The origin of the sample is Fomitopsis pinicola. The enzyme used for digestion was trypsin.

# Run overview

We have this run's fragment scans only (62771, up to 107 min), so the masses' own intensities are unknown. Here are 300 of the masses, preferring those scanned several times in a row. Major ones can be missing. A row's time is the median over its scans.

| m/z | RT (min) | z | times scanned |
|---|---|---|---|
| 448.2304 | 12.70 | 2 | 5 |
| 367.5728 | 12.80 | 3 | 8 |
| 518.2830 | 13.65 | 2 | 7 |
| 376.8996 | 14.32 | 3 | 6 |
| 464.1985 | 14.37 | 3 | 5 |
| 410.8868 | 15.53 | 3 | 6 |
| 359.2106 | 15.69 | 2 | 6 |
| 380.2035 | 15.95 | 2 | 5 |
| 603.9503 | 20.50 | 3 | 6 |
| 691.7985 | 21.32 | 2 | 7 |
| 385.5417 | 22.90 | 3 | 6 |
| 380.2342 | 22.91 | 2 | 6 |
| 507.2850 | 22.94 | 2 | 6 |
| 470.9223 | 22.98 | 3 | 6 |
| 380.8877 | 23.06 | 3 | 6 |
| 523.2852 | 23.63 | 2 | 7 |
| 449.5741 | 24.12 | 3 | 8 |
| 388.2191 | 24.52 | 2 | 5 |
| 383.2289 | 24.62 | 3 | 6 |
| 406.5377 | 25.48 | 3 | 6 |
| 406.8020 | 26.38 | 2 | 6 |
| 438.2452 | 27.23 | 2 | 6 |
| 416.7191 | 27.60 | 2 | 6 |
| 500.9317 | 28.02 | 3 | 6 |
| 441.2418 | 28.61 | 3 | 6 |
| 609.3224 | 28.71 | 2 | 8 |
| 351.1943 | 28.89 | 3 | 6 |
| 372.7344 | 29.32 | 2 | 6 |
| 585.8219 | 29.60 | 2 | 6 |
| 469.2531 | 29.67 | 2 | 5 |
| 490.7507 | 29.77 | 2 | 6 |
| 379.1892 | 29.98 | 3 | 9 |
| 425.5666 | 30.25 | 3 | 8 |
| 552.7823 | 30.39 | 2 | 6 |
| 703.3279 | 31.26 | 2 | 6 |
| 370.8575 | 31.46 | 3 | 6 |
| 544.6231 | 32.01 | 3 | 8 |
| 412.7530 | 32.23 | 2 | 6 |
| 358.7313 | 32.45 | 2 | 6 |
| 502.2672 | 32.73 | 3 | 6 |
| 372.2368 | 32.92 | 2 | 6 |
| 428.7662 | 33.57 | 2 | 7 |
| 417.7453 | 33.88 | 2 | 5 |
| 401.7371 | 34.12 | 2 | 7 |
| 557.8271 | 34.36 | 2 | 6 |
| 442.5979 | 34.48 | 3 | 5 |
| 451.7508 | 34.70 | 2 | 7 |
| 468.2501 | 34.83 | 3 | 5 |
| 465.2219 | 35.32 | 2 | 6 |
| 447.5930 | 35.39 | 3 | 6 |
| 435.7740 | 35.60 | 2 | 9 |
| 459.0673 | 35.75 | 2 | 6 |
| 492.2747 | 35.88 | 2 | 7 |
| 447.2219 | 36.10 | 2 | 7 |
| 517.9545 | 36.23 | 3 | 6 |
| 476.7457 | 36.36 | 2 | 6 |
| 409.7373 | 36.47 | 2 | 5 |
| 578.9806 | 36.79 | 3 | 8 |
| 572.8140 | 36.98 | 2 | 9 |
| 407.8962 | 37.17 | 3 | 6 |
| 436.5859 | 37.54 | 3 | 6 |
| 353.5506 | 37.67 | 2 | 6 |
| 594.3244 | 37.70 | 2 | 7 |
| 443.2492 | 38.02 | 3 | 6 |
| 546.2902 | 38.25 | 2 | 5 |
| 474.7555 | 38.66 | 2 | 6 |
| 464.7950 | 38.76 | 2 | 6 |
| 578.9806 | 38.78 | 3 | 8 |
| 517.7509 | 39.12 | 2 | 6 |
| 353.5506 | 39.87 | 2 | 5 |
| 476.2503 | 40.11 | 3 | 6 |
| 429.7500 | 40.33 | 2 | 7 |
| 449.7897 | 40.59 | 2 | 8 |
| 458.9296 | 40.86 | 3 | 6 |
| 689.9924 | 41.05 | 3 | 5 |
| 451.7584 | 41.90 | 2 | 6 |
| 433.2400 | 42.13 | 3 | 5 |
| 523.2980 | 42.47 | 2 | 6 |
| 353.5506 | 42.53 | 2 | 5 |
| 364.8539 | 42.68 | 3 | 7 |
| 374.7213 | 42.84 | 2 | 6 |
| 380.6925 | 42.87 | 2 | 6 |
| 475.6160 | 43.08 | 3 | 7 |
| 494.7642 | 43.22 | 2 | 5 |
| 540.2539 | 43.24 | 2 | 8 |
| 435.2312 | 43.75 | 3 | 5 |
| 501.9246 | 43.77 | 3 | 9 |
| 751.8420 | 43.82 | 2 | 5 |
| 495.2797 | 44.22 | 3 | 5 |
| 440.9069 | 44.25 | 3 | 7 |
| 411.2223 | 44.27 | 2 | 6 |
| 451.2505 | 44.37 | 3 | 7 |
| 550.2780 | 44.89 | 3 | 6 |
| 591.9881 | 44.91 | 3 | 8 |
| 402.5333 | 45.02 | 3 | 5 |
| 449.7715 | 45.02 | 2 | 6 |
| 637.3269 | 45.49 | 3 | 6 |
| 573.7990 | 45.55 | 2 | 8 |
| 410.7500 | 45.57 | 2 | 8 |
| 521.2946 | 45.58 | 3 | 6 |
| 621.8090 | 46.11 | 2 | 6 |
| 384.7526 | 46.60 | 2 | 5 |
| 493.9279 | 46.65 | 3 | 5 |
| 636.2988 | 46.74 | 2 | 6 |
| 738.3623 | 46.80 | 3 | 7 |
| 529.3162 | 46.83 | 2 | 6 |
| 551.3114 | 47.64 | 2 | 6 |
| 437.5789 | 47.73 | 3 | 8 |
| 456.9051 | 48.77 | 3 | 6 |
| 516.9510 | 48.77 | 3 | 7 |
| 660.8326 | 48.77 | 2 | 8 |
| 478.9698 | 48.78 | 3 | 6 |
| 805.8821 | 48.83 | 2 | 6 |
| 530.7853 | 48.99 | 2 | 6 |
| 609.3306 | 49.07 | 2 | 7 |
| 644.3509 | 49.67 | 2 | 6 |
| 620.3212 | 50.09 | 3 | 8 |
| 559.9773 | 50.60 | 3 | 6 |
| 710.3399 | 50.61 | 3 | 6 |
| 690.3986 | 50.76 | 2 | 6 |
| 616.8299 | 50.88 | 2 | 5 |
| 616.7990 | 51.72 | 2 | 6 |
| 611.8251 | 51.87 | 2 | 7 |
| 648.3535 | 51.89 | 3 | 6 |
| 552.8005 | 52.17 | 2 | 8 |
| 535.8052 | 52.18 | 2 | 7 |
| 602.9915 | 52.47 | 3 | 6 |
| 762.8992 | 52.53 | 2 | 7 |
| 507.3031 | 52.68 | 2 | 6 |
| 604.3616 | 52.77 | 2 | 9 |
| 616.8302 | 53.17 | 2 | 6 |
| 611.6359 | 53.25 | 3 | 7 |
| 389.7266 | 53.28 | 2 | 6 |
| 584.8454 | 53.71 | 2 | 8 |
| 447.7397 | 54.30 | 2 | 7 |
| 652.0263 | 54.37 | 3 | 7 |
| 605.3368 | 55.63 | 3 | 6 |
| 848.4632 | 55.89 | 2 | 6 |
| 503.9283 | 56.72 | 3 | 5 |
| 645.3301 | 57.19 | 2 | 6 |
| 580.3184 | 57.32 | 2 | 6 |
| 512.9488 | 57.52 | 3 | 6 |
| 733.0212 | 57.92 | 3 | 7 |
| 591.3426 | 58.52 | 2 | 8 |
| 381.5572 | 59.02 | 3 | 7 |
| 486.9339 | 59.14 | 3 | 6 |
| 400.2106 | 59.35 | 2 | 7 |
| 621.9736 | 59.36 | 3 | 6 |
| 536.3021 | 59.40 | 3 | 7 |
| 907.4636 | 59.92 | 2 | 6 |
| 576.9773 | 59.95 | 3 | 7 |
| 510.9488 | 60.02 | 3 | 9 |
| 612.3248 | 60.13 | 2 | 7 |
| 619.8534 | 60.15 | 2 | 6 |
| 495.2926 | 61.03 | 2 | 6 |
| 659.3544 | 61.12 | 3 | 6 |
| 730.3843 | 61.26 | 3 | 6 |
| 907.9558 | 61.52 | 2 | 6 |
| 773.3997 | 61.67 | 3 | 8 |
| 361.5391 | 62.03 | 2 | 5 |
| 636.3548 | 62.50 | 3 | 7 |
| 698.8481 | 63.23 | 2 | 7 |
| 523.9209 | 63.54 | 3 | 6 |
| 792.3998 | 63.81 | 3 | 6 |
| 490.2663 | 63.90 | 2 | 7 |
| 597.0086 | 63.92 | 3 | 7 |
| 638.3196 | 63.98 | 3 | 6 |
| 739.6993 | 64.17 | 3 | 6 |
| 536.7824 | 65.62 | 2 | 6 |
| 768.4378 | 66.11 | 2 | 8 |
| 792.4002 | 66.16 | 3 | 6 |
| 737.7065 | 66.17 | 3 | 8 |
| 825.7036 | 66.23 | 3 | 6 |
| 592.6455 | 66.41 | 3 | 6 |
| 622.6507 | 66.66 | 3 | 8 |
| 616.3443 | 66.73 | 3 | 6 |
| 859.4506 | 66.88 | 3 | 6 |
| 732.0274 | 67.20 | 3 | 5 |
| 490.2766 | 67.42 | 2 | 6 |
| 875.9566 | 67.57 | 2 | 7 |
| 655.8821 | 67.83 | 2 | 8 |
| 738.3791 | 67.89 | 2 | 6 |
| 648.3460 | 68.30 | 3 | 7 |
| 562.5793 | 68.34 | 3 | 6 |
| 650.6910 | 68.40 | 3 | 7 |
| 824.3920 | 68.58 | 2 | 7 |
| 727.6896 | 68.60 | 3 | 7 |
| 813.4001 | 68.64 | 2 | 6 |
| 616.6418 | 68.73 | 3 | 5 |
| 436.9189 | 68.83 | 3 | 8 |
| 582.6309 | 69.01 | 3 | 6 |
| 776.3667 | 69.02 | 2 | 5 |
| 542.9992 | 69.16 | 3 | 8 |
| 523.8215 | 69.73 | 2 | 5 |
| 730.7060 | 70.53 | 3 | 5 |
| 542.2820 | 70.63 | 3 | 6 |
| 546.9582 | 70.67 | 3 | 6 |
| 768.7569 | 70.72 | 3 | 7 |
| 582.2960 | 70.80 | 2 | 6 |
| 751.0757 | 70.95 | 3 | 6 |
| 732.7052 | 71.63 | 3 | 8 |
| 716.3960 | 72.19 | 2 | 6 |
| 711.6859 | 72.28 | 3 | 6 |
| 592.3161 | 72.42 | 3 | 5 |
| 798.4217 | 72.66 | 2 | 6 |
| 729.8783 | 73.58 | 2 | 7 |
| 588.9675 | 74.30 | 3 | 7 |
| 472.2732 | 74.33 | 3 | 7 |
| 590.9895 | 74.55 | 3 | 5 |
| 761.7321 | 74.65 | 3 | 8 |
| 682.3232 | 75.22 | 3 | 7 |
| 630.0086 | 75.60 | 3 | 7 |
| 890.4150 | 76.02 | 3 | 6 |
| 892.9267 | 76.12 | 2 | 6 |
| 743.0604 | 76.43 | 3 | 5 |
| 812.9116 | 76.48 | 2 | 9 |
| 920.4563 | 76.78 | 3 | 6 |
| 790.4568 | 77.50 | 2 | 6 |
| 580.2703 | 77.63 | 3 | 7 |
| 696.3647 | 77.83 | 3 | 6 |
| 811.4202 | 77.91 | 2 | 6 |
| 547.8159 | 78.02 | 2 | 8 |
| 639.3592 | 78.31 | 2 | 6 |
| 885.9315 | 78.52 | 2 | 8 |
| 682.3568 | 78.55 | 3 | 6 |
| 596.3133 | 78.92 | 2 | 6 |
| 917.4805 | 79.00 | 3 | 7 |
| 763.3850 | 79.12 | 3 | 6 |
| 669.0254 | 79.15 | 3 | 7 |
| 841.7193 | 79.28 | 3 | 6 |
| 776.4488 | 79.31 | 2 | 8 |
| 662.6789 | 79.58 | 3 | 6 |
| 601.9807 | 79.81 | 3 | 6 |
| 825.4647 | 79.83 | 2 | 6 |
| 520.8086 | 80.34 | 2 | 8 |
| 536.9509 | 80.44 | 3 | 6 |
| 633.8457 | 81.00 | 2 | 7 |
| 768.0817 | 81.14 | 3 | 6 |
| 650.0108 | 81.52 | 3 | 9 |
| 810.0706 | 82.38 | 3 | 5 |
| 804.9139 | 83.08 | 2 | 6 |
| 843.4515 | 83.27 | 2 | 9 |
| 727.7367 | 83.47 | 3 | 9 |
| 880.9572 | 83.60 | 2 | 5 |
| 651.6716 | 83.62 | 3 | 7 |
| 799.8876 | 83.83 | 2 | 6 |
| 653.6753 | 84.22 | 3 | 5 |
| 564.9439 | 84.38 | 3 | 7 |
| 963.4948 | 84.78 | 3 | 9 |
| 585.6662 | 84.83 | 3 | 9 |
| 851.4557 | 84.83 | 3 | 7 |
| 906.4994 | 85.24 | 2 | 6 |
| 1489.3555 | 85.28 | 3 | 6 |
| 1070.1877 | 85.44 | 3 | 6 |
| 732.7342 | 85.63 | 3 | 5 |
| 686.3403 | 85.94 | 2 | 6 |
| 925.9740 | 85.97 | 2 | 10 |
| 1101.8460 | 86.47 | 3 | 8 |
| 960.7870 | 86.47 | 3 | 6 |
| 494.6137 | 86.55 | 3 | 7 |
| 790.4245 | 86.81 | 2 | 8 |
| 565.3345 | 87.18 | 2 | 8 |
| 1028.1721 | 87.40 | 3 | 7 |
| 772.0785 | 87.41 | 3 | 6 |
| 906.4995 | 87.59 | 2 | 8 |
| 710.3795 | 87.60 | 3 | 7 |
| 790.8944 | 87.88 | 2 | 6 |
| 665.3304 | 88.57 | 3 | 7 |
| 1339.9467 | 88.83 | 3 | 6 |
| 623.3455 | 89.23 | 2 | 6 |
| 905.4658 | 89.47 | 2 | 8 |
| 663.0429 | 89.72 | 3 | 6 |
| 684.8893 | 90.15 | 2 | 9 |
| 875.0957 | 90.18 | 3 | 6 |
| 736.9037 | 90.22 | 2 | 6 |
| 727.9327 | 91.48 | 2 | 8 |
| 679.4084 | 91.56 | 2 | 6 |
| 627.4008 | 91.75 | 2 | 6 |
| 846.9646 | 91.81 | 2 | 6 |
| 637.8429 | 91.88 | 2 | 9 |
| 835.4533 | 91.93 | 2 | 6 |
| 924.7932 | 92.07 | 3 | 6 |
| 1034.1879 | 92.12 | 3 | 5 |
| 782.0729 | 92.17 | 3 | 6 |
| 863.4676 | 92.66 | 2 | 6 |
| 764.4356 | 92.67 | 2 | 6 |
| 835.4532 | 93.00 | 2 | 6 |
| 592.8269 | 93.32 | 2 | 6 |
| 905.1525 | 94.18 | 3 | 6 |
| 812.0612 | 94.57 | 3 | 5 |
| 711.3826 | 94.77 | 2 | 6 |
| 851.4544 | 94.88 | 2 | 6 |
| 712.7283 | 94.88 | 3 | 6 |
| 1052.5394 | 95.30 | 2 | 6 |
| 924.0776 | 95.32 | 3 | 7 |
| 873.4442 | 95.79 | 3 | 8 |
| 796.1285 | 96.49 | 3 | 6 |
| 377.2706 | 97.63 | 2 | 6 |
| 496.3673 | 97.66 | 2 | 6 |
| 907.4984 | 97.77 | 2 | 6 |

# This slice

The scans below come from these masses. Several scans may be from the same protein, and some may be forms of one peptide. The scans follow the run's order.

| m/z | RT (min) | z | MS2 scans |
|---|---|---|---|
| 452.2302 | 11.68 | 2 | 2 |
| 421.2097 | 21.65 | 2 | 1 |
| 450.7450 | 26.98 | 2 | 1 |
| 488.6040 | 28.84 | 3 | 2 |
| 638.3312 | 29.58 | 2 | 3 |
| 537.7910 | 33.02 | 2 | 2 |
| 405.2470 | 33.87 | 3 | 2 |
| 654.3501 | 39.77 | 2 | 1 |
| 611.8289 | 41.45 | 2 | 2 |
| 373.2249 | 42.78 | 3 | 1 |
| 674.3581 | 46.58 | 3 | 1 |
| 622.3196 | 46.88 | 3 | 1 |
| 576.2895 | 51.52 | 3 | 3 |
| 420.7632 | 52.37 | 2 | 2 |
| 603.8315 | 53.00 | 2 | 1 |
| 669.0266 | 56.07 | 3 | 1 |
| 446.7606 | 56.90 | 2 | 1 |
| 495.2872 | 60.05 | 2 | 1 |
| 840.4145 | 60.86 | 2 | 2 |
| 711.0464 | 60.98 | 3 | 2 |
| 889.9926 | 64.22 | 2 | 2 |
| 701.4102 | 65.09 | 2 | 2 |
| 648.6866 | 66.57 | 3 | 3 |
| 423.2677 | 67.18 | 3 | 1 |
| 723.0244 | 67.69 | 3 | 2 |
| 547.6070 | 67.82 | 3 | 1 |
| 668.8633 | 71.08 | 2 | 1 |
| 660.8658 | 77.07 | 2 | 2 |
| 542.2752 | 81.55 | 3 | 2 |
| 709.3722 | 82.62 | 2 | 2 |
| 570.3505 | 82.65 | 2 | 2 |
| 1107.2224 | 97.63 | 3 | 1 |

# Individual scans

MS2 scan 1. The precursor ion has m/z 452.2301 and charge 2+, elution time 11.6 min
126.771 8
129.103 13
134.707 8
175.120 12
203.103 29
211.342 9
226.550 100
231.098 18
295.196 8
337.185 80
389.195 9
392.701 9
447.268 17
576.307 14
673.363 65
Proposed sequence: TEPEKGSR, 0.98
Interpreted peaks:
126.771 8 ?
129.103 13 ?
134.707 8 ?
175.120 12 y1
203.103 29 a2
211.342 9 ?
226.550 100 ?
231.098 18 b2
295.196 8 ?
337.185 80 y6^2
389.195 9 ?
392.701 9 y7-H2O^2
447.268 17 y4
576.307 14 y5
673.363 65 y6

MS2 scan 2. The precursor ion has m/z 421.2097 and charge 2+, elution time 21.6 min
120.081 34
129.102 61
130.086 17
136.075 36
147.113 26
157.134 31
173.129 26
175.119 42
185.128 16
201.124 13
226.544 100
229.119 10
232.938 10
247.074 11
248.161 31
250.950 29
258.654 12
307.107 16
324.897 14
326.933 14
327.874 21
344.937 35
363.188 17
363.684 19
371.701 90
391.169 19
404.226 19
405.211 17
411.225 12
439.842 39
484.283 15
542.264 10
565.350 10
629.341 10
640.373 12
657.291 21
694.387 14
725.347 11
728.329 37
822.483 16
Proposed sequence: IADMYTK, 0.99
Interpreted peaks:
120.081 34 ?
129.102 61 y1-H2O
130.086 17 y1-NH3
136.075 36 imm(Y)
147.113 26 y1
157.134 31 a2
173.129 26 ?
175.119 42 ?
185.128 16 b2
201.124 13 ?
226.544 100 ?
229.119 10 ?
232.938 10 ?
247.074 11 ?
248.161 31 y2
250.950 29 ?
258.654 12 ?
307.107 16 ?
324.897 14 ?
326.933 14 ?
327.874 21 ?
344.937 35 ?
363.188 17 ?
363.684 19 ?
371.701 90 ?
391.169 19 ?
404.226 19 ?
405.211 17 ?
411.225 12 y3
439.842 39 ?
484.283 15 ?
542.264 10 y4
565.350 10 ?
629.341 10 ?
640.373 12 ?
657.291 21 y5
694.387 14 ?
725.347 11 ?
728.329 37 y6
822.483 16 ?

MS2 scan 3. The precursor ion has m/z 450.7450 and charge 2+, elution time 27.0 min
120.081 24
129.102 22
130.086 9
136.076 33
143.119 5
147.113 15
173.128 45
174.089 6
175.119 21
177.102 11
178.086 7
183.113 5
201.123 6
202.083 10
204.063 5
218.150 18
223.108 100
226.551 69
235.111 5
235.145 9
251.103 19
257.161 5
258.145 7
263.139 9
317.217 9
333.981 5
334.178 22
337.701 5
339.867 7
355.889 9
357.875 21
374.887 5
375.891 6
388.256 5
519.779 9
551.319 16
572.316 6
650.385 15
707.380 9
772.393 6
Proposed sequence: SYVYAVAK, 0.99
Interpreted peaks:
120.081 24 ?
129.102 22 y1-H2O
130.086 9 y1-NH3
136.076 33 imm(Y)
143.119 5 ?
147.113 15 y1
173.128 45 ?
174.089 6 ?
175.119 21 ?
177.102 11 ?
178.086 7 ?
183.113 5 ?
201.123 6 y2-NH3
202.083 10 ?
204.063 5 ?
218.150 18 y2
223.108 100 a2
226.551 69 ?
235.111 5 ?
235.145 9 ?
251.103 19 b2
257.161 5 ?
258.145 7 ?
263.139 9 ?
317.217 9 y3
333.981 5 ?
334.178 22 int(VYA)
337.701 5 ?
339.867 7 ?
355.889 9 ?
357.875 21 ?
374.887 5 ?
375.891 6 ?
388.256 5 y4
519.779 9 ?
551.319 16 y5
572.316 6 ?
650.385 15 y6
707.380 9 ?
772.393 6 ?

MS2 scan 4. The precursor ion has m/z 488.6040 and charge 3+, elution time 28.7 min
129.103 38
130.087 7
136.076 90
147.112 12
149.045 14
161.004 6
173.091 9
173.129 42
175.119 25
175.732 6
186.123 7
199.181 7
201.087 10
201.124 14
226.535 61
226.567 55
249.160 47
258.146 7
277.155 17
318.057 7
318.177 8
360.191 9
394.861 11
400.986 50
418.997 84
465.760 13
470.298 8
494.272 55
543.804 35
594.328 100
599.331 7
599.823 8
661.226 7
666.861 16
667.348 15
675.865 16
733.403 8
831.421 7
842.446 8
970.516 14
Proposed sequence: LYTVGAGTQEIRR, 0.99
Interpreted peaks:
129.103 38 ?
130.087 7 ?
136.076 90 imm(Y)
147.112 12 ?
149.045 14 ?
161.004 6 ?
173.091 9 ?
173.129 42 int(TV-CO)
175.119 25 y1
175.732 6 ?
186.123 7 ?
199.181 7 ?
201.087 10 ?
201.124 14 int(TV)
226.535 61 ?
226.567 55 ?
249.160 47 a2
258.146 7 int(TVG)
277.155 17 b2
318.057 7 ?
318.177 8 ?
360.191 9 b3-H2O
394.861 11 ?
400.986 50 ?
418.997 84 ?
465.760 13 y8^2
470.298 8 ?
494.272 55 y9^2
543.804 35 y10^2
594.328 100 y11^2
599.331 7 ?
599.823 8 ?
661.226 7 ?
666.861 16 y12-H2O^2
667.348 15 y12-NH3^2
675.865 16 y12^2
733.403 8 ?
831.421 7 ?
842.446 8 y7-NH3
970.516 14 y9-NH3

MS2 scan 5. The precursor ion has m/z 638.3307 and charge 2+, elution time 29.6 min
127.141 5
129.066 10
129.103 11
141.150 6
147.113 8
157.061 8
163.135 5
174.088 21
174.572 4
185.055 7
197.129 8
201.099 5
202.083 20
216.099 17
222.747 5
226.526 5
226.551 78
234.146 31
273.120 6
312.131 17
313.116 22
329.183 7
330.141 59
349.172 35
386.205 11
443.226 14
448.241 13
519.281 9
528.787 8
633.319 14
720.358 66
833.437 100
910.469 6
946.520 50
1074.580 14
Proposed sequence: NSQILSNAVDSK, 0.99
Interpreted peaks:
127.141 5 ?
129.066 10 ?
129.103 11 y1-H2O
141.150 6 ?
147.113 8 y1
157.061 8 ?
163.135 5 ?
174.088 21 a2
174.572 4 ?
185.055 7 b2-NH3
197.129 8 ?
201.099 5 ?
202.083 20 b2
216.099 17 int(SQ)
222.747 5 ?
226.526 5 ?
226.551 78 ?
234.146 31 y2
273.120 6 int(SNA)
312.131 17 b3-H2O
313.116 22 b3-NH3
329.183 7 int(SQI)
330.141 59 b3
349.172 35 y3
386.205 11 int(LSNA)
443.226 14 b4
448.241 13 y4
519.281 9 y5
528.787 8 y10-H2O^2
633.319 14 y6
720.358 66 y7
833.437 100 y8
910.469 6 b9-NH3
946.520 50 y9
1074.580 14 y10

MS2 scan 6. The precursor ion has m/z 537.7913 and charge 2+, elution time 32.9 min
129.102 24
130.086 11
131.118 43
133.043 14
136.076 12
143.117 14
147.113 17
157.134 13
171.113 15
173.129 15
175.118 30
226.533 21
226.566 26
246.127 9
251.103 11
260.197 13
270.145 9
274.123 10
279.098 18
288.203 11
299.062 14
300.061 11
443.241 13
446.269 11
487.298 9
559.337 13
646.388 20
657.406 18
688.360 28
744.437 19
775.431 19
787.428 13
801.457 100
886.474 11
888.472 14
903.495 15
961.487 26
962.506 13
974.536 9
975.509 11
Proposed sequence: LC[Carbamidomethyl]GSGLQAIR, 0.99
Interpreted peaks:
129.102 24 ?
130.086 11 ?
131.118 43 ?
133.043 14 imm(C(cam))
136.076 12 ?
143.117 14 ?
147.113 17 ?
157.134 13 ?
171.113 15 ?
173.129 15 ?
175.118 30 y1
226.533 21 ?
226.566 26 ?
246.127 9 a2
251.103 11 ?
260.197 13 ?
270.145 9 ?
274.123 10 b2
279.098 18 ?
288.203 11 y2
299.062 14 ?
300.061 11 ?
443.241 13 ?
446.269 11 ?
487.298 9 y4
559.337 13 ?
646.388 20 ?
657.406 18 y6
688.360 28 ?
744.437 19 y7
775.431 19 ?
787.428 13 ?
801.457 100 y8
886.474 11 ?
888.472 14 ?
903.495 15 ?
961.487 26 y9
962.506 13 ?
974.536 9 ?
975.509 11 ?
Looks chimeric with: VAQESLSALR, charge 2, m/z 537.30; its peaks: 171.113 b2 | 446.269 y4 | 646.388 y6 | 775.431 y7 | 903.495 y8

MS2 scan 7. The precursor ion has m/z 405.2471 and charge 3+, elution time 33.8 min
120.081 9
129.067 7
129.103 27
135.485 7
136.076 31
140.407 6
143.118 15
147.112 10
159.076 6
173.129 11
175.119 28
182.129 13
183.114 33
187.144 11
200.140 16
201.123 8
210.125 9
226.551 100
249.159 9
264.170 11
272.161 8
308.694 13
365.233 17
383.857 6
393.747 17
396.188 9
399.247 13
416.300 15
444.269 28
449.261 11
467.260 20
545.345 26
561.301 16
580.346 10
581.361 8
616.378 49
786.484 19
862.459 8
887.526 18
Proposed sequence: QVVTGLAELKR, 0.99
Interpreted peaks:
120.081 9 ?
129.067 7 ?
129.103 27 ?
135.485 7 ?
136.076 31 ?
140.407 6 ?
143.118 15 ?
147.112 10 ?
159.076 6 int(TG)
173.129 11 int(VT-CO)
175.119 28 y1
182.129 13 ?
183.114 33 int(VT-H2O)
187.144 11 ?
200.140 16 a2
201.123 8 int(VT)
210.125 9 b2-H2O
226.551 100 ?
249.159 9 ?
264.170 11 y4-H2O^2
272.161 8 int(TGL)
308.694 13 y5^2
365.233 17 y6^2
383.857 6 ?
393.747 17 y7^2
396.188 9 ?
399.247 13 parent-H2O^3
416.300 15 y3
444.269 28 y8^2
449.261 11 ?
467.260 20 b5-H2O
545.345 26 y4
561.301 16 ?
580.346 10 b6-H2O
581.361 8 ?
616.378 49 y5
786.484 19 y7
862.459 8 ?
887.526 18 y8

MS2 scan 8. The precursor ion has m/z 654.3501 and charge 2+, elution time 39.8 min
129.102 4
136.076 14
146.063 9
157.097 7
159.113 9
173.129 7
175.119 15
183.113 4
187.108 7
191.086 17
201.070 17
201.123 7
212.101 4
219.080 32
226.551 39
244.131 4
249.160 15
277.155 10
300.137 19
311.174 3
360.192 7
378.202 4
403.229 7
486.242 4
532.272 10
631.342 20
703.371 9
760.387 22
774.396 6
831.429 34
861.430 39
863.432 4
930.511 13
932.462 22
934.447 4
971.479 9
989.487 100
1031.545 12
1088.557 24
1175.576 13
Proposed sequence: LYTVGAGTQEIR, 0.99
Interpreted peaks:
129.102 4 ?
136.076 14 imm(Y)
146.063 9 ?
157.097 7 ?
159.113 9 ?
173.129 7 ?
175.119 15 y1
183.113 4 ?
187.108 7 ?
191.086 17 ?
201.070 17 ?
201.123 7 ?
212.101 4 ?
219.080 32 ?
226.551 39 ?
244.131 4 ?
249.160 15 a2
277.155 10 b2
300.137 19 ?
311.174 3 ?
360.192 7 b3-H2O
378.202 4 b3
403.229 7 ?
486.242 4 ?
532.272 10 ?
631.342 20 ?
703.371 9 y6
760.387 22 ?
774.396 6 ?
831.429 34 y8
861.430 39 ?
863.432 4 ?
930.511 13 ?
932.462 22 ?
934.447 4 ?
971.479 9 ?
989.487 100 ?
1031.545 12 y10
1088.557 24 ?
1175.576 13 ?
Looks chimeric with: MSVGATEVEVER, charge 2, m/z 653.82; its peaks: 219.080 b2 | 403.229 y3 | 532.272 y4 | 631.342 y5 | 760.387 y6 | 861.430 y7 | 932.462 y8 | 989.487 y9 | 1088.557 y10

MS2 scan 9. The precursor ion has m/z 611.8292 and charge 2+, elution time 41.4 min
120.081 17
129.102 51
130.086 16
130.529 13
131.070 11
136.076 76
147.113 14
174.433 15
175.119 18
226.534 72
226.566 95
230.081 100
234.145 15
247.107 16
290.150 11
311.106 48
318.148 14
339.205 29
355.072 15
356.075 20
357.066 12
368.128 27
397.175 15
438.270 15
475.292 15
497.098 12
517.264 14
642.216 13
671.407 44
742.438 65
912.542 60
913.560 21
Proposed sequence: YM[Oxidation]GIAPVAAVSK, 0.99
Interpreted peaks:
120.081 17 ?
129.102 51 y1-H2O
130.086 16 y1-NH3
130.529 13 ?
131.070 11 ?
136.076 76 imm(Y)
147.113 14 y1
174.433 15 ?
175.119 18 ?
226.534 72 ?
226.566 95 ?
230.081 100 ?
234.145 15 y2
247.107 16 b2-CH4SO
290.150 11 ?
311.106 48 b2
318.148 14 int(M[Oxidation]GI)
339.205 29 int(GIAP)
355.072 15 ?
356.075 20 ?
357.066 12 ?
368.128 27 b3
397.175 15 ?
438.270 15 int(PVAAV)
475.292 15 y5
497.098 12 ?
517.264 14 ?
642.216 13 ?
671.407 44 y7
742.438 65 y8
912.542 60 y10
913.560 21 ?

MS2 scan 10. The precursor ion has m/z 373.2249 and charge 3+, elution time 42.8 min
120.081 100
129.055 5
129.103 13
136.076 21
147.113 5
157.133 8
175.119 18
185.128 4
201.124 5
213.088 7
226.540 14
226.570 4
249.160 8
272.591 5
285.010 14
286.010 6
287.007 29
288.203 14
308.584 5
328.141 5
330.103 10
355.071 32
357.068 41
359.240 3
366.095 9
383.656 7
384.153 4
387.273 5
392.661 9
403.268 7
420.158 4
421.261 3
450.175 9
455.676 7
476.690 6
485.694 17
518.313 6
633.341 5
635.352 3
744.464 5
Proposed sequence: YLPDLIAGKK, 0.70
Interpreted peaks:
120.081 100 ?
129.055 5 ?
129.103 13 y1-H2O
136.076 21 imm(Y)
147.113 5 y1
157.133 8 ?
175.119 18 ?
185.128 4 ?
201.124 5 ?
213.088 7 ?
226.540 14 ?
226.570 4 ?
249.160 8 a2
272.591 5 ?
285.010 14 ?
286.010 6 ?
287.007 29 ?
288.203 14 ?
308.584 5 ?
328.141 5 ?
330.103 10 ?
355.071 32 ?
357.068 41 ?
359.240 3 ?
366.095 9 ?
383.656 7 ?
384.153 4 ?
387.273 5 ?
392.661 9 ?
403.268 7 y4
420.158 4 ?
421.261 3 y8^2
450.175 9 ?
455.676 7 ?
476.690 6 ?
485.694 17 ?
518.313 6 ?
633.341 5 ?
635.352 3 ?
744.464 5 y7

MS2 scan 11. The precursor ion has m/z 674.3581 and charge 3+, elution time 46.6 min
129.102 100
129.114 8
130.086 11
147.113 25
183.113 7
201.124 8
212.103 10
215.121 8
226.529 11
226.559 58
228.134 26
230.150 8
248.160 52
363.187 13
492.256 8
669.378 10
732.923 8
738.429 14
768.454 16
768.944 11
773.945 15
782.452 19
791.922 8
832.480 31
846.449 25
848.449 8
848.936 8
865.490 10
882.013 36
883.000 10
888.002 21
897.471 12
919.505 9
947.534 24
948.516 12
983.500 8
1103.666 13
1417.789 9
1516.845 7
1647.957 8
Proposed sequence: INPNGGSIALTHPLGM[Oxidation]TGVR, 0.90
Interpreted peaks:
129.102 100 ?
129.114 8 imm(R)
130.086 11 ?
147.113 25 ?
183.113 7 ?
201.124 8 ?
212.103 10 ?
215.121 8 ?
226.529 11 ?
226.559 58 ?
228.134 26 b2
230.150 8 ?
248.160 52 ?
363.187 13 ?
492.256 8 y9^2
669.378 10 ?
732.923 8 ?
738.429 14 ?
768.454 16 ?
768.944 11 ?
773.945 15 ?
782.452 19 y8-CH4SO
791.922 8 y16^2
832.480 31 ?
846.449 25 y8
848.449 8 ?
848.936 8 y17^2
865.490 10 ?
882.013 36 ?
883.000 10 ?
888.002 21 ?
897.471 12 y18^2
919.505 9 b10-H2O
947.534 24 ?
948.516 12 ?
983.500 8 y9
1103.666 13 ?
1417.789 9 ?
1516.845 7 ?
1647.957 8 ?

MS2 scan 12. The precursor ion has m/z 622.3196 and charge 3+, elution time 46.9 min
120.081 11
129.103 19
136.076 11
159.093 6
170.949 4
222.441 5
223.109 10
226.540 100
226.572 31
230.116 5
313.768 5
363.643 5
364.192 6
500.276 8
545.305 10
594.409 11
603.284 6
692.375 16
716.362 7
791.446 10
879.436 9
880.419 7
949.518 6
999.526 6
Proposed sequence: GKVSSQEAESAVFELQR, 0.90
Interpreted peaks:
120.081 11 imm(F)
129.103 19 ?
136.076 11 ?
159.093 6 ?
170.949 4 ?
222.441 5 ?
223.109 10 ?
226.540 100 ?
226.572 31 ?
230.116 5 ?
313.768 5 ?
363.643 5 ?
364.192 6 ?
500.276 8 ?
545.305 10 y4
594.409 11 ?
603.284 6 ?
692.375 16 y5
716.362 7 b7
791.446 10 y6
879.436 9 ?
880.419 7 ?
949.518 6 y8
999.526 6 ?

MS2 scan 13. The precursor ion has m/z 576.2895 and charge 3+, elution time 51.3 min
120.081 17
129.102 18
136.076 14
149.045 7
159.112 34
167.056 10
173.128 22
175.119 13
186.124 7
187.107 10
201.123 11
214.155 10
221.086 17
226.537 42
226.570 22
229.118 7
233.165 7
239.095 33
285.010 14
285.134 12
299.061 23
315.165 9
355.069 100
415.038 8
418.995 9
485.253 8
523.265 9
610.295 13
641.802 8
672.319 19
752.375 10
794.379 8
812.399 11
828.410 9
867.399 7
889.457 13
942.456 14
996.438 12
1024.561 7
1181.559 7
Proposed sequence: SVQIDLENGVC[Carbamidomethyl]SHIR, 0.90
Interpreted peaks:
120.081 17 ?
129.102 18 ?
136.076 14 ?
149.045 7 ?
159.112 34 a2
167.056 10 ?
173.128 22 ?
175.119 13 y1
186.124 7 ?
187.107 10 b2
201.123 11 ?
214.155 10 ?
221.086 17 ?
226.537 42 ?
226.570 22 ?
229.118 7 ?
233.165 7 ?
239.095 33 ?
285.010 14 ?
285.134 12 ?
299.061 23 ?
315.165 9 b3
355.069 100 ?
415.038 8 ?
418.995 9 ?
485.253 8 ?
523.265 9 ?
610.295 13 ?
641.802 8 ?
672.319 19 y5
752.375 10 ?
794.379 8 ?
812.399 11 ?
828.410 9 y7
867.399 7 ?
889.457 13 ?
942.456 14 y8
996.438 12 ?
1024.561 7 ?
1181.559 7 ?

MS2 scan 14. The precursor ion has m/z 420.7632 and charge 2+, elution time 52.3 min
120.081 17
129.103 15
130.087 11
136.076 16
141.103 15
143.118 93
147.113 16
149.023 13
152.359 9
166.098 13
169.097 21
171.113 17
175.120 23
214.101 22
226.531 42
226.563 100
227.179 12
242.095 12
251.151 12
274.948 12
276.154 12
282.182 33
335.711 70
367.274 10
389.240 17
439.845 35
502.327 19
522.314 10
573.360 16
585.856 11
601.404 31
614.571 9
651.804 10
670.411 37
Proposed sequence: GLPALLEK, 0.99
Interpreted peaks:
120.081 17 ?
129.103 15 y1-H2O
130.087 11 y1-NH3
136.076 16 ?
141.103 15 ?
143.118 93 a2
147.113 16 y1
149.023 13 ?
152.359 9 ?
166.098 13 ?
169.097 21 ?
171.113 17 b2
175.120 23 ?
214.101 22 ?
226.531 42 ?
226.563 100 ?
227.179 12 ?
242.095 12 ?
251.151 12 ?
274.948 12 ?
276.154 12 y2
282.182 33 int(LPA)
335.711 70 y6^2
367.274 10 ?
389.240 17 y3
439.845 35 ?
502.327 19 y4
522.314 10 ?
573.360 16 y5
585.856 11 ?
601.404 31 ?
614.571 9 ?
651.804 10 ?
670.411 37 y6

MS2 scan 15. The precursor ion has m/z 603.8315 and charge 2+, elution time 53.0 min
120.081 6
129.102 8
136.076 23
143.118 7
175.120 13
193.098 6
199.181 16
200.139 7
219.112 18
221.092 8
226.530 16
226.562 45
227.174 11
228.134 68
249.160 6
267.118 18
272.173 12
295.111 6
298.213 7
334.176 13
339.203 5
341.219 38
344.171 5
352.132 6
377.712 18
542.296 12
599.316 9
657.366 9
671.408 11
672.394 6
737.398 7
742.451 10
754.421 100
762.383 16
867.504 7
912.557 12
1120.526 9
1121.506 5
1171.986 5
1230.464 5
Relative to scan 9, this peptide measures about 16.00 Da lighter. Recurring here: that scan's y7, y8 and y10. Shifted by that mass: that scan's b2 to 295.111, b3 to 352.132.
Proposed sequence: YMGIAPVAAVSK, 0.90
Interpreted peaks:
120.081 6 ?
129.102 8 y1-H2O
136.076 23 imm(Y)
143.118 7 ?
175.120 13 ?
193.098 6 ?
199.181 16 ?
200.139 7 ?
219.112 18 ?
221.092 8 ?
226.530 16 ?
226.562 45 ?
227.174 11 ?
228.134 68 ?
249.160 6 ?
267.118 18 a2
272.173 12 ?
295.111 6 b2
298.213 7 ?
334.176 13 ?
339.203 5 ?
341.219 38 ?
344.171 5 ?
352.132 6 b3
377.712 18 ?
542.296 12 ?
599.316 9 ?
657.366 9 ?
671.408 11 y7
672.394 6 ?
737.398 7 ?
742.451 10 y8
754.421 100 ?
762.383 16 ?
867.504 7 ?
912.557 12 y10
1120.526 9 ?
1121.506 5 ?
1171.986 5 ?
1230.464 5 ?
Looks chimeric with: LNLIPPGQTVR, charge 2, m/z 604.36; its peaks: 175.120 y1 | 228.134 b2 | 341.219 b3 | 657.366 y6 | 754.421 y7 | 867.504 y8

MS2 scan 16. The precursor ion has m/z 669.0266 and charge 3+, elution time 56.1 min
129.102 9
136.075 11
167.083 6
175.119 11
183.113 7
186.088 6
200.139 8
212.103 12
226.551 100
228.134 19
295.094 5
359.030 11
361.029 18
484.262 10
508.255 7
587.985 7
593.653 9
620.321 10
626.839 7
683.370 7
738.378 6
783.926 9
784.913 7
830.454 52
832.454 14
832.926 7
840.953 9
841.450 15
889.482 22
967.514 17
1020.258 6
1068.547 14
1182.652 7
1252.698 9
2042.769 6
Relative to scan 11, the neutral mass is about 15.99 Da lighter. Shared peaks include scan 11's b2. Moved by the same mass, divided by the ion's charge: that scan's y8 to 830.454, y9 to 967.514, y9^2 to 484.262, y16^2 to 783.926, y17^2 to 840.953.
Proposed sequence: INPNGGSIALTHPLGMTGVR, 0.90
Interpreted peaks:
129.102 9 ?
136.075 11 ?
167.083 6 ?
175.119 11 y1
183.113 7 ?
186.088 6 ?
200.139 8 a2
212.103 12 int(NP)
226.551 100 ?
228.134 19 b2
295.094 5 ?
359.030 11 ?
361.029 18 ?
484.262 10 y9^2
508.255 7 ?
587.985 7 ?
593.653 9 ?
620.321 10 y6
626.839 7 y12^2
683.370 7 ?
738.378 6 ?
783.926 9 y16^2
784.913 7 ?
830.454 52 y8
832.454 14 ?
832.926 7 ?
840.953 9 y17^2
841.450 15 y17^2 isotope
889.482 22 y18^2
967.514 17 y9
1020.258 6 ?
1068.547 14 y10
1182.652 7 ?
1252.698 9 y12
2042.769 6 ?

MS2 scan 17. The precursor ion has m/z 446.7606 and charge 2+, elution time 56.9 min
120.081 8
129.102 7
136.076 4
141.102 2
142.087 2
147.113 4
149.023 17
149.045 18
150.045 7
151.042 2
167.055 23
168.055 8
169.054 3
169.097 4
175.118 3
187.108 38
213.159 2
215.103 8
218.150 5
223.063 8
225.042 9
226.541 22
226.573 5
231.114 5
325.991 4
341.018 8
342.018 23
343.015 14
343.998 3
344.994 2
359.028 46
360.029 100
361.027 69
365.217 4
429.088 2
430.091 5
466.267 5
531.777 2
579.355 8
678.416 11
Proposed sequence: DVVLTFAK, 0.75; else DVVITFAK, 0.25
Interpreted peaks for the first candidate:
120.081 8 imm(F)
129.102 7 y1-H2O
136.076 4 ?
141.102 2 ?
142.087 2 ?
147.113 4 y1
149.023 17 ?
149.045 18 ?
150.045 7 ?
151.042 2 ?
167.055 23 ?
168.055 8 ?
169.054 3 ?
169.097 4 ?
175.118 3 ?
187.108 38 a2
213.159 2 ?
215.103 8 b2
218.150 5 y2
223.063 8 ?
225.042 9 ?
226.541 22 ?
226.573 5 ?
231.114 5 ?
325.991 4 ?
341.018 8 ?
342.018 23 ?
343.015 14 ?
343.998 3 ?
344.994 2 ?
359.028 46 ?
360.029 100 ?
361.027 69 ?
365.217 4 y3
429.088 2 ?
430.091 5 ?
466.267 5 y4
531.777 2 ?
579.355 8 y5
678.416 11 y6

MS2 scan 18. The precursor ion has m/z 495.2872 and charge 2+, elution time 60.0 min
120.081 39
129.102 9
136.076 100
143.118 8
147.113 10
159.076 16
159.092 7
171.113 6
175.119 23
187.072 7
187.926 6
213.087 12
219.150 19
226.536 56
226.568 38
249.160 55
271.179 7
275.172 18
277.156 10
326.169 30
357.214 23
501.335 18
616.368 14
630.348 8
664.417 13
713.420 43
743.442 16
Proposed sequence: YLPDLIAGK, 0.99
Interpreted peaks:
120.081 39 ?
129.102 9 y1-H2O
136.076 100 imm(Y)
143.118 8 ?
147.113 10 y1
159.076 16 ?
159.092 7 ?
171.113 6 ?
175.119 23 ?
187.072 7 ?
187.926 6 ?
213.087 12 int(PD)
219.150 19 ?
226.536 56 ?
226.568 38 ?
249.160 55 a2
271.179 7 ?
275.172 18 y3
277.156 10 b2
326.169 30 int(LPD)
357.214 23 y7^2
501.335 18 y5
616.368 14 y6
630.348 8 ?
664.417 13 ?
713.420 43 y7
743.442 16 ?

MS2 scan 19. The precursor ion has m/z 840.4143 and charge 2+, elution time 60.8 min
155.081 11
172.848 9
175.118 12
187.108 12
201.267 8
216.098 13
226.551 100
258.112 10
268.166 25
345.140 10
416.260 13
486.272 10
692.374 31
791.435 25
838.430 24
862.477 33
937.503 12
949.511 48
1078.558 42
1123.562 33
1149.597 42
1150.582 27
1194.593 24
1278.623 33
Against scan 12, the neutral mass is about 185.12 Da lighter. Recurring here: scan 12's y5, y6 and y8.
Proposed sequence: VSSQEAESAVFELQR, 0.99
Interpreted peaks:
155.081 11 ?
172.848 9 ?
175.118 12 y1
187.108 12 b2
201.267 8 ?
216.098 13 int(SQ)
226.551 100 ?
258.112 10 ?
268.166 25 ?
345.140 10 int(SQE)
416.260 13 y3
486.272 10 ?
692.374 31 y5
791.435 25 y6
838.430 24 ?
862.477 33 y7
937.503 12 ?
949.511 48 y8
1078.558 42 y9
1123.562 33 ?
1149.597 42 y10
1150.582 27 ?
1194.593 24 ?
1278.623 33 y11

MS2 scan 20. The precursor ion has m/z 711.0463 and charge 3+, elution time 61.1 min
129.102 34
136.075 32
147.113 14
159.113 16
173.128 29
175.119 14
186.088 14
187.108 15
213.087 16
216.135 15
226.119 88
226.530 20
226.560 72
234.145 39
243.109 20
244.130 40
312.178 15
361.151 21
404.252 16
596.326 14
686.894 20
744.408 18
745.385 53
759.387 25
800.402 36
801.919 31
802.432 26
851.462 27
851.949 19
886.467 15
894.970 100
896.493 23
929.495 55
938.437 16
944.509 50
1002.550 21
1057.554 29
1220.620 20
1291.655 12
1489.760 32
Proposed sequence: GSVVSVDDTIRPGTTLEGLSK, 0.99
Interpreted peaks:
129.102 34 y1-H2O
136.075 32 ?
147.113 14 y1
159.113 16 int(SV-CO)
173.128 29 ?
175.119 14 ?
186.088 14 ?
187.108 15 int(SV)
213.087 16 ?
216.135 15 a3
226.119 88 b3-H2O
226.530 20 ?
226.560 72 ?
234.145 39 y2
243.109 20 ?
244.130 40 b3
312.178 15 ?
361.151 21 ?
404.252 16 y4
596.326 14 ?
686.894 20 y13^2
744.408 18 y14^2
745.385 53 ?
759.387 25 ?
800.402 36 ?
801.919 31 y15^2
802.432 26 ?
851.462 27 y16^2
851.949 19 ?
886.467 15 y17-NH3^2
894.970 100 y17^2
896.493 23 ?
929.495 55 ?
938.437 16 ?
944.509 50 y18^2
1002.550 21 y10
1057.554 29 ?
1220.620 20 ?
1291.655 12 ?
1489.760 32 ?

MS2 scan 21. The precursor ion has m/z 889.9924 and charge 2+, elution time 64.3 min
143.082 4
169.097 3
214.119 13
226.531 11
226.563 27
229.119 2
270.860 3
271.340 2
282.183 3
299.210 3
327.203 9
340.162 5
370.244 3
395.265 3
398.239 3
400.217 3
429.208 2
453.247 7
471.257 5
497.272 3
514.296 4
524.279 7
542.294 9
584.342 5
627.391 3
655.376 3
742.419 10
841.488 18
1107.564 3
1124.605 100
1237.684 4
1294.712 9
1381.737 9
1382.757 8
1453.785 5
Proposed sequence: AAALASGIPADVPVSAVNR, 0.99
Interpreted peaks:
143.082 4 b2
169.097 3 int(PA)
214.119 13 b3
226.531 11 ?
226.563 27 ?
229.119 2 ?
270.860 3 ?
271.340 2 ?
282.183 3 int(IPA)
299.210 3 a4
327.203 9 b4
340.162 5 ?
370.244 3 a5
395.265 3 ?
398.239 3 b5
400.217 3 ?
429.208 2 ?
453.247 7 ?
471.257 5 ?
497.272 3 ?
514.296 4 a7
524.279 7 b7-H2O
542.294 9 b7
584.342 5 ?
627.391 3 ?
655.376 3 b8
742.419 10 y7
841.488 18 y8
1107.564 3 ?
1124.605 100 y11
1237.684 4 y12
1294.712 9 y13
1381.737 9 y14
1382.757 8 ?
1453.785 5 ?

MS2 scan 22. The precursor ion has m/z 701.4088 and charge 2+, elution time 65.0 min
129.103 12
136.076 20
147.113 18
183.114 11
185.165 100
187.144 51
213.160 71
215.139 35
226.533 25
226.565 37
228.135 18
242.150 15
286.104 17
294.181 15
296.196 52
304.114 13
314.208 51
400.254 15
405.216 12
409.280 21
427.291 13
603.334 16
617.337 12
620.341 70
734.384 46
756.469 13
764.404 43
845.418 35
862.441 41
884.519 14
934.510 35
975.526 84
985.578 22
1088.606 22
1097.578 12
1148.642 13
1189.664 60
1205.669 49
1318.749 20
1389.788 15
Proposed sequence: LVTILQNPTQFK, 0.50; else IVTILQNPTQFK, 0.50
Interpreted peaks for the first candidate:
129.103 12 y1-H2O
136.076 20 ?
147.113 18 y1
183.114 11 ?
185.165 100 a2
187.144 51 int(TI-CO)
213.160 71 b2
215.139 35 int(TI)
226.533 25 ?
226.565 37 ?
228.135 18 ?
242.150 15 int(LQ)
286.104 17 ?
294.181 15 y2
296.196 52 b3-H2O
304.114 13 ?
314.208 51 b3
400.254 15 ?
405.216 12 y3-NH3
409.280 21 b4-H2O
427.291 13 b4
603.334 16 ?
617.337 12 ?
620.341 70 y5
734.384 46 y6
756.469 13 ?
764.404 43 ?
845.418 35 y7-NH3
862.441 41 y7
884.519 14 ?
934.510 35 ?
975.526 84 y8
985.578 22 ?
1088.606 22 y9
1097.578 12 ?
1148.642 13 ?
1189.664 60 y10
1205.669 49 ?
1318.749 20 ?
1389.788 15 ?
Looks chimeric with: INNSGILALGYTQSLRPGVK, charge 3, m/z 701.06; its peaks: 228.135 b2 | 400.254 y4 | 756.469 y7 | 985.578 y9 | 1148.642 y10 | 1205.669 y11 | 1318.749 y12 | 1389.788 y13

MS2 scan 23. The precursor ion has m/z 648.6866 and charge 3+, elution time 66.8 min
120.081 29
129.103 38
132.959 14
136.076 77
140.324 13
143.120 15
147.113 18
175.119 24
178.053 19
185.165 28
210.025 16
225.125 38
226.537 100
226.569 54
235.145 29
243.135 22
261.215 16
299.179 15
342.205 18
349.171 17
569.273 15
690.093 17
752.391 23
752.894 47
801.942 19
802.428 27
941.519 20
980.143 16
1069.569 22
Proposed sequence: [Acetyl]-SLVVPEAHQQFQHILR, 0.90
Interpreted peaks:
120.081 29 imm(F)
129.103 38 ?
132.959 14 ?
136.076 77 ?
140.324 13 ?
143.120 15 ?
147.113 18 ?
175.119 24 y1
178.053 19 ?
185.165 28 ?
210.025 16 ?
225.125 38 b2-H2O
226.537 100 ?
226.569 54 ?
235.145 29 ?
243.135 22 b2
261.215 16 ?
299.179 15 ?
342.205 18 b3
349.171 17 ?
569.273 15 ?
690.093 17 ?
752.391 23 y12^2
752.894 47 ?
801.942 19 y13^2
802.428 27 ?
941.519 20 y7
980.143 16 ?
1069.569 22 y8

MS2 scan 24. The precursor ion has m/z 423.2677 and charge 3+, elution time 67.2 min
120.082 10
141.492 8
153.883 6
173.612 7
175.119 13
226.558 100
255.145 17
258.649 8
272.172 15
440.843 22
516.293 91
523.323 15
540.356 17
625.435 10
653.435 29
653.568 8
Proposed sequence: KLALNLVPFPR, 0.99
Interpreted peaks:
120.082 10 imm(F)
141.492 8 ?
153.883 6 ?
173.612 7 ?
175.119 13 y1
226.558 100 ?
255.145 17 y2-NH3
258.649 8 y4^2
272.172 15 y2
440.843 22 ?
516.293 91 y4
523.323 15 b5-NH3
540.356 17 b5
625.435 10 ?
653.435 29 b6
653.568 8 ?

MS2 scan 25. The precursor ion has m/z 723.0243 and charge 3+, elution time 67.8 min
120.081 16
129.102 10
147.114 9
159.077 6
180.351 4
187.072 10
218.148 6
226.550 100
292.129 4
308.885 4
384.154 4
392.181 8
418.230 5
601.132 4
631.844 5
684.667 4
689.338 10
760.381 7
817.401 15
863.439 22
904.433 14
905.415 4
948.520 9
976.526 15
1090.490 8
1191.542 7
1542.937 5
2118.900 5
Proposed sequence: LFRPDSFITGESGAGNNWAK, 0.90
Interpreted peaks:
120.081 16 imm(F)
129.102 10 y1-H2O
147.114 9 y1
159.077 6 ?
180.351 4 ?
187.072 10 ?
218.148 6 y2
226.550 100 ?
292.129 4 ?
308.885 4 ?
384.154 4 ?
392.181 8 ?
418.230 5 ?
601.132 4 ?
631.844 5 ?
684.667 4 ?
689.338 10 y6
760.381 7 y7
817.401 15 y8
863.439 22 b7
904.433 14 y9
905.415 4 ?
948.520 9 ?
976.526 15 b8
1090.490 8 y11
1191.542 7 y12
1542.937 5 ?
2118.900 5 ?

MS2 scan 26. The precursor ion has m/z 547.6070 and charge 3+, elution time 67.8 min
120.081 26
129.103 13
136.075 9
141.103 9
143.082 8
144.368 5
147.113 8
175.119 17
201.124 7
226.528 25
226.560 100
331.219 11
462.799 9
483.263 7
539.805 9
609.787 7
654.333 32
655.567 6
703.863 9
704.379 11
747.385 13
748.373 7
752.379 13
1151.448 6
Proposed sequence: M[Oxidation]SVNDLTSALFDRR, 0.99
Interpreted peaks:
120.081 26 imm(F)
129.103 13 ?
136.075 9 ?
141.103 9 ?
143.082 8 ?
144.368 5 ?
147.113 8 ?
175.119 17 y1
201.124 7 ?
226.528 25 ?
226.560 100 ?
331.219 11 y2
462.799 9 ?
483.263 7 y8^2
539.805 9 y9^2
609.787 7 ?
654.333 32 y11^2
655.567 6 ?
703.863 9 y12^2
704.379 11 ?
747.385 13 y13^2
748.373 7 ?
752.379 13 ?
1151.448 6 ?

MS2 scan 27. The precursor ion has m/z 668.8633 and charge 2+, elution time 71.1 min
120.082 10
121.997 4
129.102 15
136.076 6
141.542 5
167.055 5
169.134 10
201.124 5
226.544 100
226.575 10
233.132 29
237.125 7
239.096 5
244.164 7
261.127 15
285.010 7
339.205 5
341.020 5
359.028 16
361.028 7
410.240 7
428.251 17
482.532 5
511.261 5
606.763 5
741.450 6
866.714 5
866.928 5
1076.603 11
Proposed sequence: M[Oxidation]LSTFSILPSPK, 0.90
Interpreted peaks:
120.082 10 imm(F)
121.997 4 ?
129.102 15 y1-H2O
136.076 6 ?
141.542 5 ?
167.055 5 ?
169.134 10 ?
201.124 5 ?
226.544 100 ?
226.575 10 ?
233.132 29 a2
237.125 7 ?
239.096 5 ?
244.164 7 y2
261.127 15 b2
285.010 7 ?
339.205 5 ?
341.020 5 ?
359.028 16 ?
361.028 7 ?
410.240 7 y4-H2O
428.251 17 y4
482.532 5 ?
511.261 5 ?
606.763 5 ?
741.450 6 y7
866.714 5 ?
866.928 5 ?
1076.603 11 y10

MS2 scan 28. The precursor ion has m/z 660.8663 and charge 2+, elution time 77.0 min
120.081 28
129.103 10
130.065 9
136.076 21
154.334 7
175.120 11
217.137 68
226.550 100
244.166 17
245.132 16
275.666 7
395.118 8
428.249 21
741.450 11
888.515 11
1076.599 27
Against scan 27, this peptide measures about 15.99 Da lighter. The peaks in common include scan 27's y2, y4, y7 and y10. Shifted by that mass: that scan's b2 to 245.132.
Proposed sequence: MLSTFSILPSPK, 0.90
Interpreted peaks:
120.081 28 imm(F)
129.103 10 y1-H2O
130.065 9 ?
136.076 21 ?
154.334 7 ?
175.120 11 ?
217.137 68 a2
226.550 100 ?
244.166 17 y2
245.132 16 b2
275.666 7 ?
395.118 8 ?
428.249 21 y4
741.450 11 y7
888.515 11 y8
1076.599 27 y10

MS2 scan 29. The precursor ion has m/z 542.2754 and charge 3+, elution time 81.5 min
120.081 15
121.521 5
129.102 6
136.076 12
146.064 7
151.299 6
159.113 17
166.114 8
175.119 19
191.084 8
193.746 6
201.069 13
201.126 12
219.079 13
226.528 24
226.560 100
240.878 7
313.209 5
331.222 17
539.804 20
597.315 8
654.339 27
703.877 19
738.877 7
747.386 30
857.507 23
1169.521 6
Compared with scan 26, the neutral mass is about 15.99 Da lighter. The peaks in common include that scan's y1, y2, y9^2, y11^2, y12^2 and y13^2.
Proposed sequence: MSVNDLTSALFDRR, 0.99
Interpreted peaks:
120.081 15 imm(F)
121.521 5 ?
129.102 6 ?
136.076 12 ?
146.064 7 ?
151.299 6 ?
159.113 17 ?
166.114 8 y2^2
175.119 19 y1
191.084 8 a2
193.746 6 ?
201.069 13 b2-H2O
201.126 12 ?
219.079 13 b2
226.528 24 ?
226.560 100 ?
240.878 7 ?
313.209 5 y2-H2O
331.222 17 y2
539.804 20 y9^2
597.315 8 y10^2
654.339 27 y11^2
703.877 19 y12^2
738.877 7 y13-NH3^2
747.386 30 y13^2
857.507 23 ?
1169.521 6 ?

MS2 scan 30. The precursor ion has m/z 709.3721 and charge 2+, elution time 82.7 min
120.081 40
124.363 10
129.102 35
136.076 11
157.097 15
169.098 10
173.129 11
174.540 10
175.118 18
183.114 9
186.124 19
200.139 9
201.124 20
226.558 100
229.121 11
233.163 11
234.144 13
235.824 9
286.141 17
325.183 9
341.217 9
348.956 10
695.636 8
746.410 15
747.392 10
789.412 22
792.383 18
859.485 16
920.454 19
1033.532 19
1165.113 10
Proposed sequence: GVEVLMSGLDLER, 0.99
Interpreted peaks:
120.081 40 ?
124.363 10 ?
129.102 35 a2
136.076 11 ?
157.097 15 b2
169.098 10 ?
173.129 11 ?
174.540 10 ?
175.118 18 y1
183.114 9 ?
186.124 19 ?
200.139 9 ?
201.124 20 ?
226.558 100 ?
229.121 11 ?
233.163 11 ?
234.144 13 ?
235.824 9 ?
286.141 17 b3
325.183 9 ?
341.217 9 ?
348.956 10 ?
695.636 8 ?
746.410 15 ?
747.392 10 ?
789.412 22 y7
792.383 18 ?
859.485 16 ?
920.454 19 y8
1033.532 19 y9
1165.113 10 ?

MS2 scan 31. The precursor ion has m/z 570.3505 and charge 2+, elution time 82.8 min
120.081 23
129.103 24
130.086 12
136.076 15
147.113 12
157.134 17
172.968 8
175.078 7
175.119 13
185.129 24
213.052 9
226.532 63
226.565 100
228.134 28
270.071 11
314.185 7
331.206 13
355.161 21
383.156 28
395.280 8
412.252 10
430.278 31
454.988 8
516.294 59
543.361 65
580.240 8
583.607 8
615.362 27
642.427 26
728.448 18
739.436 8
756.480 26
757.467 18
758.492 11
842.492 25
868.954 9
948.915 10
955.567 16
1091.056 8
Relative to scan 24, the neutral mass is about 128.09 Da lighter. The peaks in common include scan 24's y1 and y4. Moved by the same mass: that scan's b5 to 412.252 (b4 here).
Proposed sequence: LALNLVPFPR, 0.99
Interpreted peaks:
120.081 23 imm(F)
129.103 24 ?
130.086 12 ?
136.076 15 ?
147.113 12 ?
157.134 17 a2
172.968 8 ?
175.078 7 ?
175.119 13 y1
185.129 24 b2
213.052 9 ?
226.532 63 ?
226.565 100 ?
228.134 28 ?
270.071 11 ?
314.185 7 ?
331.206 13 ?
355.161 21 ?
383.156 28 ?
395.280 8 ?
412.252 10 b4
430.278 31 ?
454.988 8 ?
516.294 59 y4
543.361 65 ?
580.240 8 ?
583.607 8 ?
615.362 27 y5
642.427 26 ?
728.448 18 y6
739.436 8 ?
756.480 26 ?
757.467 18 ?
758.492 11 ?
842.492 25 y7
868.954 9 ?
948.915 10 ?
955.567 16 y8
1091.056 8 ?

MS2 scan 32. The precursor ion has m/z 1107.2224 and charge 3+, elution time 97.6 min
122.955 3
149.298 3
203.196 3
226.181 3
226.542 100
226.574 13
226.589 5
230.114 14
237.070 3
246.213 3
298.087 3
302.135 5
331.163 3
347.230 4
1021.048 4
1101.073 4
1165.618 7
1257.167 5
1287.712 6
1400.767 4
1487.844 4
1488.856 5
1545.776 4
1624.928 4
Proposed sequence: TQTEAC[Carbamidomethyl]DALQGFQMIHSLGGGTGAGLGSLLLSK selected as M+1, 0.90
Interpreted peaks:
122.955 3 ?
149.298 3 ?
203.196 3 ?
226.181 3 ?
226.542 100 ?
226.574 13 ?
226.589 5 ?
230.114 14 b2
237.070 3 ?
246.213 3 ?
298.087 3 ?
302.135 5 int(TEA)
331.163 3 b3
347.230 4 y3
1021.048 4 ?
1101.073 4 y23^2
1165.618 7 ?
1257.167 5 y26^2
1287.712 6 y15
1400.767 4 ?
1487.844 4 y17
1488.856 5 y17 isotope
1545.776 4 ?
1624.928 4 y18

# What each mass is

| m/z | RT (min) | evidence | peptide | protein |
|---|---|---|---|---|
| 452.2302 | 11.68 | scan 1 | TEPEKGSR | Acyl-CoA dehydrogenase NM domain-like protein (S8E1H6) |
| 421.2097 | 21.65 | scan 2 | IADMYTK | Acyl-CoA dehydrogenase NM domain-like protein (S8E1H6) |
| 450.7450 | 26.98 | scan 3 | SYVYAVAK | Acyl-CoA dehydrogenase NM domain-like protein (S8E1H6) |
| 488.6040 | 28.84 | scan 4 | LYTVGAGTQEIRR | Acyl-CoA dehydrogenase NM domain-like protein (S8E1H6) |
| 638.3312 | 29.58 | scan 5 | NSQILSNAVDSK | Ribosomal protein S13 (S8FNI3) |
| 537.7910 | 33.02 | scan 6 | LC[Carbamidomethyl]GSGLQAIR | 3-ketoacyl-CoA thiolase (S8EJ84) |
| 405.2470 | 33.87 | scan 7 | QVVTGLAELKR | 3-ketoacyl-CoA thiolase (S8EJ84) |
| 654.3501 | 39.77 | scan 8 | LYTVGAGTQEIR | Acyl-CoA dehydrogenase NM domain-like protein (S8E1H6) |
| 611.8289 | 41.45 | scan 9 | YM[Oxidation]GIAPVAAVSK | 3-ketoacyl-CoA thiolase (S8EJ84) |
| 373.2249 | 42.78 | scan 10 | YLPDLIAGKK (uncertain) | Acyl-CoA dehydrogenase NM domain-like protein (S8E1H6), if the peptide is right |
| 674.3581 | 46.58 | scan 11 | INPNGGSIALTHPLGM[Oxidation]TGVR | 3-ketoacyl-CoA thiolase (S8EJ84) |
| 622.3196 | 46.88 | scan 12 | GKVSSQEAESAVFELQR | Tubulin beta chain (S8G5U6) |
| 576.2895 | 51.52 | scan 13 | SVQIDLENGVC[Carbamidomethyl]SHIR | Tubulin beta chain (S8G5U6) |
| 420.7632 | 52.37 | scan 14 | GLPALLEK | 3-ketoacyl-CoA thiolase (S8EJ84) |
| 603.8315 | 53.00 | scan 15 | YMGIAPVAAVSK | 3-ketoacyl-CoA thiolase (S8EJ84) |
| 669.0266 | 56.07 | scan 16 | INPNGGSIALTHPLGMTGVR | 3-ketoacyl-CoA thiolase (S8EJ84) |
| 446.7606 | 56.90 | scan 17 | DVVLTFAK (I or L uncertain) | 3-ketoacyl-CoA thiolase (S8EJ84) |
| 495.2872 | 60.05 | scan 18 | YLPDLIAGK | Acyl-CoA dehydrogenase NM domain-like protein (S8E1H6) |
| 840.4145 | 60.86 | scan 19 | VSSQEAESAVFELQR | Tubulin beta chain (S8G5U6) |
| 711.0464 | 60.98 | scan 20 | GSVVSVDDTIRPGTTLEGLSK | 3-ketoacyl-CoA thiolase (S8EJ84) |
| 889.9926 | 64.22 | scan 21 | AAALASGIPADVPVSAVNR | 3-ketoacyl-CoA thiolase (S8EJ84) |
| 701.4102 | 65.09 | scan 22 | LVTILQNPTQFK (I or L uncertain) | Ribosomal protein S13 (S8FNI3) |
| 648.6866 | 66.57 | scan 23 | [Acetyl]-SLVVPEAHQQFQHILR | Ribosomal protein S13 (S8FNI3) |
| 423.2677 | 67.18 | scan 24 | KLALNLVPFPR | Tubulin beta chain (S8G5U6) |
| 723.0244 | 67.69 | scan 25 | LFRPDSFITGESGAGNNWAK | Tubulin beta chain (S8G5U6) |
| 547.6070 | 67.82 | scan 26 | M[Oxidation]SVNDLTSALFDRR | Tubulin beta chain (S8G5U6) |
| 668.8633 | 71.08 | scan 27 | M[Oxidation]LSTFSILPSPK | Tubulin beta chain (S8G5U6) |
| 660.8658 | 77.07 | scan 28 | MLSTFSILPSPK | Tubulin beta chain (S8G5U6) |
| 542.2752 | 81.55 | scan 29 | MSVNDLTSALFDRR | Tubulin beta chain (S8G5U6) |
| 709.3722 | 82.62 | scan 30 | GVEVLMSGLDLER | Acyl-CoA dehydrogenase NM domain-like protein (S8E1H6) |
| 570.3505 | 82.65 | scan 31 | LALNLVPFPR | Tubulin beta chain (S8G5U6) |
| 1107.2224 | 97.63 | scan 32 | TQTEAC[Carbamidomethyl]DALQGFQMIHSLGGGTGAGLGSLLLSK selected as M+1 | Tubulin beta chain (S8G5U6) |

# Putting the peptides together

- Scans 1, 2, 3, 4, 8, 18 and 30: 7 peptides of Acyl-CoA dehydrogenase NM domain-like protein (FOMPIDRAFT_1037237, S8E1H6, Fomitopsis schrenkii). These scans cover residues 149-157, 211-218, 270-282, 324-330, 336-343 and 397-409 of its 425 residues. Scan 10 may belong here too.
- Scans 5, 22 and 23: 3 peptides of Ribosomal protein S13 (FOMPIDRAFT_1024012, S8FNI3, Fomitopsis schrenkii). These scans cover residues 2-17, 70-81 and 98-109 of its 156 residues.
- Scans 6, 7, 9, 11, 14, 15, 16, 17, 20 and 21: 8 peptides of 3-ketoacyl-CoA thiolase (FOMPIDRAFT_1028059, S8EJ84, Fomitopsis schrenkii). These scans cover residues 7-14, 18-25, 83-111, 209-229, 288-299 and 338-368 of its 395 residues.
- Scans 12, 13, 19, 24, 25, 26, 27, 28, 29, 31 and 32: 9 peptides of Tubulin beta chain (FOMPIDRAFT_1021375, S8G5U6, Fomitopsis schrenkii). These scans cover residues 67-81, 88-107, 126-158, 167-178, 256-266, 288-301 and 323-339 of its 456 residues.